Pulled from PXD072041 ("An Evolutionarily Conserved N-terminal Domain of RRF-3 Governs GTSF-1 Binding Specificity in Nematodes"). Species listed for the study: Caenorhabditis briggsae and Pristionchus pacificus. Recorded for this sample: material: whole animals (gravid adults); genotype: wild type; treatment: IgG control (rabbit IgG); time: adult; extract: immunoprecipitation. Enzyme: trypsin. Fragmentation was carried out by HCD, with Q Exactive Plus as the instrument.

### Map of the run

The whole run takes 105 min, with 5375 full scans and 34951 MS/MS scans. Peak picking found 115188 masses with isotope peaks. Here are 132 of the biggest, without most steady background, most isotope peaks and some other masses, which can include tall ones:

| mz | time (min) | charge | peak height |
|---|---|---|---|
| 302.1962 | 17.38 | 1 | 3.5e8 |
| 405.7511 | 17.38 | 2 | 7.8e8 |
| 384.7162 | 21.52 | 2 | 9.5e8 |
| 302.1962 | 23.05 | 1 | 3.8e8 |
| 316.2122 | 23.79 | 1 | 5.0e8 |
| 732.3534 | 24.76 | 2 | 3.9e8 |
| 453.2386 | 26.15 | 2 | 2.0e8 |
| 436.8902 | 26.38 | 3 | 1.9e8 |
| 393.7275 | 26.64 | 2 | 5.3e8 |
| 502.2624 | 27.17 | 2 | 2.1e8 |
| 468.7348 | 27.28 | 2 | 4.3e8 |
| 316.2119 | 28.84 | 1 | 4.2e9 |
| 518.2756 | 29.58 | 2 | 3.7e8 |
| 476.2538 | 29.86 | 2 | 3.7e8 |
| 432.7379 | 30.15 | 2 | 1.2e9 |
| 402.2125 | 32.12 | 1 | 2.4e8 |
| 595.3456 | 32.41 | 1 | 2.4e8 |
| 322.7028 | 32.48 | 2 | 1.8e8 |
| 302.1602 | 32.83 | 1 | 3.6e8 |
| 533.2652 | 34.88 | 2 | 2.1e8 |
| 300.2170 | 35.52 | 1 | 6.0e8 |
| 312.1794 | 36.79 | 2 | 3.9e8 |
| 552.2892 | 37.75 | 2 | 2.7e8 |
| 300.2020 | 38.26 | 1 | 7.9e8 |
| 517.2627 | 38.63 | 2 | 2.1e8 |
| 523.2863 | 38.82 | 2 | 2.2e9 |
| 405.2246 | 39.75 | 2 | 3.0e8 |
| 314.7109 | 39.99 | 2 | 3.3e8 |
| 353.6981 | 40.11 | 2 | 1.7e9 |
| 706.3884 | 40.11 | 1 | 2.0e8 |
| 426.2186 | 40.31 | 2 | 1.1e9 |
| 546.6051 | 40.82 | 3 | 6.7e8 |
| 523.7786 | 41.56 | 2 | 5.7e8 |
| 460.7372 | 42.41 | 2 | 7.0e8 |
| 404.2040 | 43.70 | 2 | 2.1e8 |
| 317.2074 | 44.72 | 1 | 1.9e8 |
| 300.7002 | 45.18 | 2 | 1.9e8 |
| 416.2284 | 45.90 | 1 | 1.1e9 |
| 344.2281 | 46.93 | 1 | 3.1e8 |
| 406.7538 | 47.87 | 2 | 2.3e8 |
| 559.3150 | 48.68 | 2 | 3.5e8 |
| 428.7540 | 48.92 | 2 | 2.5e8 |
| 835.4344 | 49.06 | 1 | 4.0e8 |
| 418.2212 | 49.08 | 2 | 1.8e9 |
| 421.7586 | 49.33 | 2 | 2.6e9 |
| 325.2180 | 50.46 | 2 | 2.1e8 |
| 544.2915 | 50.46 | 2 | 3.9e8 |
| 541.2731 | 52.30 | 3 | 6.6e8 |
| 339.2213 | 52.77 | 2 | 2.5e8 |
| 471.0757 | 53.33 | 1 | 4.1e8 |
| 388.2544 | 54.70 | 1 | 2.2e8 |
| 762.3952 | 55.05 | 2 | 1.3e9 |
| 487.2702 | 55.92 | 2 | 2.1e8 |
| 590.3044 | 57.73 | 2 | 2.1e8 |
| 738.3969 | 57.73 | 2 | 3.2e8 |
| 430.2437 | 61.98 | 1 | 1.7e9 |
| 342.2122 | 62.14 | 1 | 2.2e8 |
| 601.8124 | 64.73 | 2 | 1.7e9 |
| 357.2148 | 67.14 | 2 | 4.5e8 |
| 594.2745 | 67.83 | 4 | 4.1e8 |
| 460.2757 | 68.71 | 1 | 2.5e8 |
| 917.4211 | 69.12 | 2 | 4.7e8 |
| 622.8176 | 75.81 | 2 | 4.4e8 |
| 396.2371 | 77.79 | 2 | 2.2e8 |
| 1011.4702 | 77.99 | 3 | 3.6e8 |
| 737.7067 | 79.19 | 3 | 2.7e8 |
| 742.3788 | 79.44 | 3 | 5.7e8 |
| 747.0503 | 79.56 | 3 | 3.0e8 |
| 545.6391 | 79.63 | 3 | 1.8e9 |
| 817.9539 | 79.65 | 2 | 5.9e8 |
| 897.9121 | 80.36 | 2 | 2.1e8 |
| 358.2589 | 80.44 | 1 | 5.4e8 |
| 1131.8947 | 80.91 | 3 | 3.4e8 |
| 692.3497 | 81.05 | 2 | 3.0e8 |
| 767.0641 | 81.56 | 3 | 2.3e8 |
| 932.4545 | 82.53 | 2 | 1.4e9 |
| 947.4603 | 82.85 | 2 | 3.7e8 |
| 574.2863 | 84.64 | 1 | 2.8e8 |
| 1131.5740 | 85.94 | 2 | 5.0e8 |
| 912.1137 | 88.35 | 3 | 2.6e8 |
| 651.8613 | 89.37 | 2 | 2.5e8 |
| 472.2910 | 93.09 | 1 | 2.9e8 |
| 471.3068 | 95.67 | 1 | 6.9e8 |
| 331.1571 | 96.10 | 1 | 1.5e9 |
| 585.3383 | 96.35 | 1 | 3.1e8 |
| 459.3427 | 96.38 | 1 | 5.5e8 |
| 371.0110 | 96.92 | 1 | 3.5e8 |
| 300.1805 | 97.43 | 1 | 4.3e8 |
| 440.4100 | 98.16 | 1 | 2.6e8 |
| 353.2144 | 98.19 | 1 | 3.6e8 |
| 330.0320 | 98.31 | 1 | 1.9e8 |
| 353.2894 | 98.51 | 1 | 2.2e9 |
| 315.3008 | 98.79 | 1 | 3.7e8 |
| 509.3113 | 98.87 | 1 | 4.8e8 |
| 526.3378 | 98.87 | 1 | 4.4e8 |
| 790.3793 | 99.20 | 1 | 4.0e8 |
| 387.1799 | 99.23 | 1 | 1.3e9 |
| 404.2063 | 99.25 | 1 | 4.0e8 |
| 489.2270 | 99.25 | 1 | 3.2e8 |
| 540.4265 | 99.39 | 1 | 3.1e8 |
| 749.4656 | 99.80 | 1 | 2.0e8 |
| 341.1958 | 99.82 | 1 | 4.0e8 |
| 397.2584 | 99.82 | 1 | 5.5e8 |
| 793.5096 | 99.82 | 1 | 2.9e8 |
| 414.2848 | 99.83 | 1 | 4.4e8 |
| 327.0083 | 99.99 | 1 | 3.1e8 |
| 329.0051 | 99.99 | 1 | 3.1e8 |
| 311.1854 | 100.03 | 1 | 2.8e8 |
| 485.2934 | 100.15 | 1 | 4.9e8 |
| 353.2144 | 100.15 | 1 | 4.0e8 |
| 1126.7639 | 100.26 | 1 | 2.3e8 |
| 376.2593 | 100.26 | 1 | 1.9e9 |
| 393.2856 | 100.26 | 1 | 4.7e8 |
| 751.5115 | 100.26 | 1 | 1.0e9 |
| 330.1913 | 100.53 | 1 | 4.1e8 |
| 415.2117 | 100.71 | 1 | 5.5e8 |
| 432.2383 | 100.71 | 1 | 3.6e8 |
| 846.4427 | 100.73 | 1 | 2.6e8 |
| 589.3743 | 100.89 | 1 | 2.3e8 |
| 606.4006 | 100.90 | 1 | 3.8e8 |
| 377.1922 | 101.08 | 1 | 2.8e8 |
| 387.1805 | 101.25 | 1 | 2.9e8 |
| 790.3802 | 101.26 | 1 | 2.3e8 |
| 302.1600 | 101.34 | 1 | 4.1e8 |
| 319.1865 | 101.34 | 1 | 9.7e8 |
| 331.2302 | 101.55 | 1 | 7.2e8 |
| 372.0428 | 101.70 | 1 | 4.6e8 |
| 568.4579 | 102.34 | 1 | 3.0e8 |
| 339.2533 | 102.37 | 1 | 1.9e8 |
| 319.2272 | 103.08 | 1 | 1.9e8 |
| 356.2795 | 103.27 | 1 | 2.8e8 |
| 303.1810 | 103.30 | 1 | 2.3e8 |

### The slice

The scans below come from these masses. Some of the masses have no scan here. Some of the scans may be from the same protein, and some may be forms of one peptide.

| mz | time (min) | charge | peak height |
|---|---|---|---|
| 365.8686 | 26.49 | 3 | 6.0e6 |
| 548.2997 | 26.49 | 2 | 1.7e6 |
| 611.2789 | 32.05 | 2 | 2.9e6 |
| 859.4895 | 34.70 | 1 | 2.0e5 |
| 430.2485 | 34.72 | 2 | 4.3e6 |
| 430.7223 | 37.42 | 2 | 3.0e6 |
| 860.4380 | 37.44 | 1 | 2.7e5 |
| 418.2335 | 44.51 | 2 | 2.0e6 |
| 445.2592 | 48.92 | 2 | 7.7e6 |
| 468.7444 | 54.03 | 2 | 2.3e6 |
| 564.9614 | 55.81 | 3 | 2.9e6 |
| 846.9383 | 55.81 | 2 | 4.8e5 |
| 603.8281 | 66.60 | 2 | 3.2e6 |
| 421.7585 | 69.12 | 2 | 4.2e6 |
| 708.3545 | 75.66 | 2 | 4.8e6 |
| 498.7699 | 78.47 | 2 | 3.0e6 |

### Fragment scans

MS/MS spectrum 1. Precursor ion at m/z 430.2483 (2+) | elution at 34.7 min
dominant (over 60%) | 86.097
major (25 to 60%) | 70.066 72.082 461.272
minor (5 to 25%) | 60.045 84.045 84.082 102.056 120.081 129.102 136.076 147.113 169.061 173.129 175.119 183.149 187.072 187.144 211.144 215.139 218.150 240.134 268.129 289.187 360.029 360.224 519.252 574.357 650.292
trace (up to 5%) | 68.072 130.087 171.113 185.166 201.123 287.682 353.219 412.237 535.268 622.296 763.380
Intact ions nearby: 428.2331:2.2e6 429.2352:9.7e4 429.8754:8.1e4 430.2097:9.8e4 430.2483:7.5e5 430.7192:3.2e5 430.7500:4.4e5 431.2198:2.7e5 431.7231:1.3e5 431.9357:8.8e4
Possible peptides: {"EGVLTAAAK": "high, 99%"}
From: Vgln-1 (WBGene00273756, A0A2A6B6I8, Pristionchus pacificus)
Peaks accounted for:
- 86.097: Imm-L/I
- 72.082: Imm-V
- 461.272: y5
- 574.357: y6
- 360.224: y4
- 129.102: y1-H2O
- 147.113: y1
- 187.072: b2
- 218.150: y2
- 102.056: a1
- 289.187: y3
- 84.045: Imm-E-H2O
- 84.082: Imm-K-NH3
- 169.061: b2-H2O
- 268.129: b3-H2O
- 187.144: LT-CO internal
- 215.139: LT internal
- 287.682: y6^2
- 201.123: y2-NH3
- 130.087: y1-NH3

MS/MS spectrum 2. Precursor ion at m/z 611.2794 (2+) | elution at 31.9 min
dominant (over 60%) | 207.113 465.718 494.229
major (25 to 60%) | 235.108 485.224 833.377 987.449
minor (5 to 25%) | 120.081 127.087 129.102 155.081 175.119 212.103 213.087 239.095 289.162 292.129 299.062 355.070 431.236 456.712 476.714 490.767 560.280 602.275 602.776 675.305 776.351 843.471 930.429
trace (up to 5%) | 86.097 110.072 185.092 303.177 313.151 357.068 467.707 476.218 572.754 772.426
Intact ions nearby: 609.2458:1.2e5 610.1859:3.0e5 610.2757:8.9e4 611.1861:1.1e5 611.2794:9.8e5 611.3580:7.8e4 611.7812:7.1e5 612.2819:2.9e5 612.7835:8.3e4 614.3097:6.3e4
Possible peptides: {"SFGPGTDEQQR": "high, 99%"}
From: Vgln-1 (WBGene00273756, A0A2A6B6I8, Pristionchus pacificus)
Peaks accounted for:
- 494.229: y9^2
- 465.718: y8^2
- 207.113: a2
- 987.449: y9
- 485.224: y9-H2O^2
- 833.377: y7
- 235.108: b2
- 930.429: y8
- 675.305: y5
- 456.712: y8-H2O^2
- 127.087: GP-CO internal
- 155.081: GP internal
- 292.129: b3
- 560.280: y4
- 776.351: y6
- 175.119: y1
- 602.776: parent-H2O^2+i
- 602.275: parent-H2O^2
- 120.081: Imm-F
- 431.236: y3
- 212.103: GPG internal
- 313.151: GPGT internal
- 303.177: y2

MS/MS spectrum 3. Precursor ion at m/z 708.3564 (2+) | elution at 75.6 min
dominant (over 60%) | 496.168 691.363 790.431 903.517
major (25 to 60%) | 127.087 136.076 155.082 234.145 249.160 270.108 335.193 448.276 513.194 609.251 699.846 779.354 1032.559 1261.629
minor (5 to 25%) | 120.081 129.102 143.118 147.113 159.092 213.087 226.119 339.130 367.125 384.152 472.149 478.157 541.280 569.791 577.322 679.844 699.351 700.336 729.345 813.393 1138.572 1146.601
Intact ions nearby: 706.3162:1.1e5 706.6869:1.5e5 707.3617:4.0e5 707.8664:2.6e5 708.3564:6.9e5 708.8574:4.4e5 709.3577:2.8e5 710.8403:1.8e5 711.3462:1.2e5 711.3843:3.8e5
Possible peptides: {"GPDNELVNELTSK": "high, 99%"}
From: Vgln-1 (WBGene00273756, A0A2A6B6I8, Pristionchus pacificus)
Peaks accounted for:
- 790.431: y7
- 691.363: y6
- 903.517: y8
- 496.168: b5-NH3
- 127.087: a2
- 335.193: y3
- 155.082: b2
- 270.108: b3
- 234.145: y2
- 699.846: parent-NH3^2
- 1032.559: y9
- 448.276: y4
- 609.251: b6-NH3
- 1261.629: y11
- 513.194: b5
- 384.152: b4
- 147.113: y1
- 367.125: b4-NH3
- 1146.601: y10
- 679.844: y12^2
- 577.322: y5
- 129.102: y1-H2O
- 699.351: parent-H2O^2
- 213.087: PD internal

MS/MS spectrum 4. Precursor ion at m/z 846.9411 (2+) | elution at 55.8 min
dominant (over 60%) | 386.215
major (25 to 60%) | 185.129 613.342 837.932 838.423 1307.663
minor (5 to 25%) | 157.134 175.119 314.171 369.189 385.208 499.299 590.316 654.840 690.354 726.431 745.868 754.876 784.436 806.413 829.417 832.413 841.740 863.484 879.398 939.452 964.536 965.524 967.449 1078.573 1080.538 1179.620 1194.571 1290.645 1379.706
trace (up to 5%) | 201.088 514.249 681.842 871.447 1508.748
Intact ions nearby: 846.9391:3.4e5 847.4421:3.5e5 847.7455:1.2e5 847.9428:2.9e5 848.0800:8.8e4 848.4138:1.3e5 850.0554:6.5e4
Possible peptides: {"ALEAETNTHINIPNR": "high, 99%"}
From: Vgln-1 (WBGene00273756, A0A2A6B6I8, Pristionchus pacificus)
Peaks accounted for:
- 386.215: y3
- 838.423: parent-NH3^2
- 613.342: y5
- 1307.663: b12
- 185.129: b2
- 837.932: parent-H2O^2
- 1179.620: y10
- 863.484: y7
- 726.431: y6
- 1078.573: y9
- 754.876: y13^2
- 690.354: y12^2
- 157.134: a2
- 590.316: y10^2
- 314.171: b3
- 967.449: b9
- 499.299: y4
- 964.536: y8
- 1080.538: b10
- 1194.571: b11
- 385.208: b4
- 745.868: y13-H2O^2
- 175.119: y1
- 654.840: y11^2
- 1379.706: y12
- 369.189: y3-NH3
- 939.452: a9
- 1290.645: b12-NH3
- 1508.748: y13
- 201.088: EA internal
- 514.249: b5
- 681.842: y12-NH3^2

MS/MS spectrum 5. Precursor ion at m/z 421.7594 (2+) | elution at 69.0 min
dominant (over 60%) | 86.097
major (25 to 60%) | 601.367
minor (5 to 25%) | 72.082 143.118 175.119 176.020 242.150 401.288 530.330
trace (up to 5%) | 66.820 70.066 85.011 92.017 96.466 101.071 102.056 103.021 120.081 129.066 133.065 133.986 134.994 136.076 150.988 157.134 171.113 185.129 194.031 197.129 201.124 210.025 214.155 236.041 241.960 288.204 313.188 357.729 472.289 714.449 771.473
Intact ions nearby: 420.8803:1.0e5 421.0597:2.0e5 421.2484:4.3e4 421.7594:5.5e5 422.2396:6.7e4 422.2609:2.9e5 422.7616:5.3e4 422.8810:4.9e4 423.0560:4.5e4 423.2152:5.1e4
Possible peptides: {"AGIAEILR": "high, 99%"}
From: Vgln-1 (WBGene00273756, A0A2A6B6I8, Pristionchus pacificus)
Peaks accounted for:
- 86.097: Imm-L/I
- 601.367: y5
- 530.330: y4
- 242.150: b3
- 143.118: GI-CO internal
- 401.288: y3
- 175.119: y1
- 771.473: y7
- 129.066: b2
- 171.113: GI internal
- 185.129: IA internal
- 714.449: y6
- 157.134: IA-CO internal
- 288.204: y2
- 101.071: a2
- 357.729: y6^2
- 214.155: a3
- 102.056: Imm-E
- 313.188: b4

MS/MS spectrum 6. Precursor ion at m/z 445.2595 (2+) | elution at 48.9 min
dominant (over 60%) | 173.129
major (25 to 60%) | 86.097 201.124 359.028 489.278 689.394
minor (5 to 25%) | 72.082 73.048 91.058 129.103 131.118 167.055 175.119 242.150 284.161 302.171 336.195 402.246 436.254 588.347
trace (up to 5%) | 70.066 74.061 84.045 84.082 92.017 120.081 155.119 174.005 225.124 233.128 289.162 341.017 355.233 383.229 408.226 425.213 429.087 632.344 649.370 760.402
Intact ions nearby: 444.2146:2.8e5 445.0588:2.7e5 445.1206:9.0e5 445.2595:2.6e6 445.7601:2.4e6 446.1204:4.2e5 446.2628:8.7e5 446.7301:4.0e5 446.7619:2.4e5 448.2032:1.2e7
Possible peptides: {"SLTVSINR": "high, 99%"}
From: Vgln-1 (WBGene00273756, A0A2A6B6I8, Pristionchus pacificus)
Peaks accounted for:
- 173.129: a2
- 689.394: y6
- 489.278: y4
- 86.097: Imm-L/I
- 201.124: b2
- 588.347: y5
- 436.254: parent-H2O^2
- 72.082: Imm-V
- 284.161: b3-H2O
- 336.195: y6-H2O^2
- 302.171: b3
- 175.119: y1
- 402.246: y3
- 74.061: Imm-T
- 383.229: b4-H2O
- 289.162: y2

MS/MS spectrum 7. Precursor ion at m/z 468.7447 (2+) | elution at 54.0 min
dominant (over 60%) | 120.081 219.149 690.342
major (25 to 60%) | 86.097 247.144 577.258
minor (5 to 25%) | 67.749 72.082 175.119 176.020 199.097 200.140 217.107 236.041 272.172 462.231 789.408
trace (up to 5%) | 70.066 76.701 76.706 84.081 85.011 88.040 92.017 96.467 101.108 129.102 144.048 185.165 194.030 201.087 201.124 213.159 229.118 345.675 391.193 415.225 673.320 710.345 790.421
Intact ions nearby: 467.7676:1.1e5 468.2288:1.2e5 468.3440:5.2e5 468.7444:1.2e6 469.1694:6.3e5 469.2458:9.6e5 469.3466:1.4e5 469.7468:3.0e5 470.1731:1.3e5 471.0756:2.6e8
Possible peptides: {"FVLDASER": "high, 99%"}
From: Vgln-1 (WBGene00273756, A0A2A6B6I8, Pristionchus pacificus)
Peaks accounted for:
- 219.149: a2
- 690.342: y6
- 120.081: Imm-F
- 247.144: b2
- 577.258: y5
- 86.097: Imm-L/I
- 462.231: y4
- 72.082: Imm-V
- 175.119: y1
- 789.408: y7
- 391.193: y3
- 229.118: LD internal
- 201.124: LD-CO internal
- 345.675: y6^2
- 185.165: VL-CO internal
- 88.040: Imm-D
- 213.159: VL internal
- 673.320: y6-NH3

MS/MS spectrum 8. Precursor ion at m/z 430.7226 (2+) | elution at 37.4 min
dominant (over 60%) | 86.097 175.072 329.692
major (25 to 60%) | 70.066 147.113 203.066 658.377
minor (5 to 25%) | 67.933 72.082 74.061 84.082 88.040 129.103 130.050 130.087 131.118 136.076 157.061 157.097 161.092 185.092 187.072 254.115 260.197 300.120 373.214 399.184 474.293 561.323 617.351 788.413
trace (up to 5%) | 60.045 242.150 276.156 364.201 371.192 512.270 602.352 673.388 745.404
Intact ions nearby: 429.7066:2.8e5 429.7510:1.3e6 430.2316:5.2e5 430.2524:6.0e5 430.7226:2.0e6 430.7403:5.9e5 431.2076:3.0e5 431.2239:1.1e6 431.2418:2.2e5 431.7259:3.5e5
Possible peptides: {"DSPSDVIK": "high, 99%"}
From: Vgln-1 (WBGene00273756, A0A2A6B6I8, Pristionchus pacificus)
Peaks accounted for:
- 329.692: y6^2
- 175.072: a2
- 86.097: Imm-L/I
- 658.377: y6
- 203.066: b2
- 147.113: y1
- 70.066: Imm-P
- 561.323: y5
- 129.103: y1-H2O
- 72.082: Imm-V
- 260.197: y2
- 130.087: y1-NH3
- 474.293: y4
- 84.082: Imm-K-NH3
- 157.097: SP-CO internal
- 185.092: SP internal
- 88.040: a1
- 300.120: b3
- 512.270: PSDVI internal
- 745.404: y7
- 60.045: Imm-S
- 364.201: y7-H2O^2

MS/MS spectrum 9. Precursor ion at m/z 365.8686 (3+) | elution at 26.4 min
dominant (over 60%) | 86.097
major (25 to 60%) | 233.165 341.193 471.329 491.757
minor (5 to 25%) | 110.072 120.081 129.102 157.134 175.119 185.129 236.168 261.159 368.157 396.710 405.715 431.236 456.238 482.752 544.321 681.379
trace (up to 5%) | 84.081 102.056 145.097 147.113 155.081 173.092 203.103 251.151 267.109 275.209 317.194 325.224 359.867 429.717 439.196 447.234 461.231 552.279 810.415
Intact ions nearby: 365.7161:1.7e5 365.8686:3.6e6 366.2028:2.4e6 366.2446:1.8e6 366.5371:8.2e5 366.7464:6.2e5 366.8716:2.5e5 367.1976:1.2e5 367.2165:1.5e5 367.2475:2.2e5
Possible peptides: {"LATEHINAAR": "high, 99%"}
From: Vgln-1 (WBGene00273756, A0A2A6B6I8, Pristionchus pacificus)
Peaks accounted for:
- 86.097: Imm-L/I
- 341.193: y6^2
- 491.757: y9^2
- 456.238: y8^2
- 157.134: a2
- 431.236: y4
- 544.321: y5
- 482.752: y9-H2O^2
- 110.072: Imm-H
- 185.129: b2
- 681.379: y6
- 405.715: y7^2
- 368.157: TEH internal
- 175.119: y1
- 396.710: y7-H2O^2
- 810.415: y7
- 155.081: AT-H2O internal
- 173.092: AT internal
- 552.279: b5
- 447.234: y8-H2O^2
- 267.109: EH internal
- 317.194: y3
- 102.056: Imm-E
- 145.097: AT-CO internal
- 251.151: HI internal
- 439.196: ATEH internal
- 359.867: parent-H2O^3

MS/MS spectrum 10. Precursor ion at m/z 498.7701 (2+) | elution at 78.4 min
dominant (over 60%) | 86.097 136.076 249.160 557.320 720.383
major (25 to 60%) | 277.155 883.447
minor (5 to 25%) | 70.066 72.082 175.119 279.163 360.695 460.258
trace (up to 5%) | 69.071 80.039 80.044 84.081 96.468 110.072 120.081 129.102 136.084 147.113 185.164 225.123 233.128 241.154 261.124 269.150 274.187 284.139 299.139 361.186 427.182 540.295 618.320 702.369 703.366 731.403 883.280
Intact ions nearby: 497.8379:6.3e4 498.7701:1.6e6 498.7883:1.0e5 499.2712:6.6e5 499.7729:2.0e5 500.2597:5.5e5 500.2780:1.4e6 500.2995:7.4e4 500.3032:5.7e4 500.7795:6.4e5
Possible peptides: {"IYYPWVR": "fairly high, 95%"}
From: Vgln-1 (WBGene00273756, A0A2A6B6I8, Pristionchus pacificus)
Peaks accounted for:
- 86.097: Imm-L/I
- 136.076: Imm-Y
- 249.160: a2
- 720.383: y5
- 557.320: y4
- 277.155: b2
- 883.447: y6
- 279.163: y4^2
- 175.119: y1
- 360.695: y5^2
- 72.082: Imm-V
- 70.066: Imm-P
- 284.139: PW internal
- 540.295: y4-NH3
- 233.128: YP-CO internal
- 261.124: YP internal
- 274.187: y2

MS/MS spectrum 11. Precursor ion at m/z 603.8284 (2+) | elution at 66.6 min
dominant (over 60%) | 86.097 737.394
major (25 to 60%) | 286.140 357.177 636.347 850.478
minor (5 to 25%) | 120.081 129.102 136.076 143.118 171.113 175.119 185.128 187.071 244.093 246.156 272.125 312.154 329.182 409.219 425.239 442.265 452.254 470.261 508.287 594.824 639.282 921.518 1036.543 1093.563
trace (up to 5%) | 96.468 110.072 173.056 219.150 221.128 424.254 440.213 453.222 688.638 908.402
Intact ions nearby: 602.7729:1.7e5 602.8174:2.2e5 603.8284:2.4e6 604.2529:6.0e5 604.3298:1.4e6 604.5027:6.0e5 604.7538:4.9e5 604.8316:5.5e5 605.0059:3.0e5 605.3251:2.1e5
Possible peptides: {"LGDALTQVYAR": "high, 99%"}
From: Vgln-1 (WBGene00273756, A0A2A6B6I8, Pristionchus pacificus)
Peaks accounted for:
- 737.394: y6
- 86.097: Imm-L/I
- 286.140: b3
- 850.478: y7
- 357.177: b4
- 636.347: y5
- 1093.563: y10
- 329.182: a4
- 409.219: y3
- 171.113: b2
- 442.265: a5
- 508.287: y4
- 1036.543: y9
- 921.518: y8
- 136.076: Imm-Y
- 244.093: GDA internal
- 175.119: y1
- 246.156: y2
- 594.824: parent-H2O^2
- 470.261: b5
- 143.118: a2
- 185.128: AL internal
- 187.071: DA internal
- 452.254: b5-H2O
- 173.056: GD internal

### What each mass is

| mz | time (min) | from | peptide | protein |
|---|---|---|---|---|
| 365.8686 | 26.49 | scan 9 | LATEHINAAR | Vgln-1 (A0A2A6B6I8) |
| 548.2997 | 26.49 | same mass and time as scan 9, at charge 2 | LATEHINAAR | Vgln-1 (A0A2A6B6I8) |
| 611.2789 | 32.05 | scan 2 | SFGPGTDEQQR | Vgln-1 (A0A2A6B6I8) |
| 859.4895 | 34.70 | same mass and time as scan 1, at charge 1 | EGVLTAAAK | Vgln-1 (A0A2A6B6I8) |
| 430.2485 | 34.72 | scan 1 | EGVLTAAAK | Vgln-1 (A0A2A6B6I8) |
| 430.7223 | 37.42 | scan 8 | DSPSDVIK | Vgln-1 (A0A2A6B6I8) |
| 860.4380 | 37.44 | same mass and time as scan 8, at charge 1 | DSPSDVIK | Vgln-1 (A0A2A6B6I8) |
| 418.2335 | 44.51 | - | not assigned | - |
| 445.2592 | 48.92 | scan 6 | SLTVSINR | Vgln-1 (A0A2A6B6I8) |
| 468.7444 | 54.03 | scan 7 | FVLDASER | Vgln-1 (A0A2A6B6I8) |
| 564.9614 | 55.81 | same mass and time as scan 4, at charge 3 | ALEAETNTHINIPNR | Vgln-1 (A0A2A6B6I8) |
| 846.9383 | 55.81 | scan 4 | ALEAETNTHINIPNR | Vgln-1 (A0A2A6B6I8) |
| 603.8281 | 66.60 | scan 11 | LGDALTQVYAR | Vgln-1 (A0A2A6B6I8) |
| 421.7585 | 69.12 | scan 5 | AGIAEILR | Vgln-1 (A0A2A6B6I8) |
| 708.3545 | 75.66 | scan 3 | GPDNELVNELTSK | Vgln-1 (A0A2A6B6I8) |
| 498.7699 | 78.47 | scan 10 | IYYPWVR | Vgln-1 (A0A2A6B6I8) |

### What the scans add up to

- Scans 1, 2, 3, 4, 5, 6, 7, 8, 9, 10 and 11: 11 peptides of Vgln-1 (WBGene00273756, A0A2A6B6I8, Pristionchus pacificus). These scans cover residues 65-72, 78-88, 165-187, 212-241, 265-273, 287-294, 306-313 and 340-350 of its 1225 residues.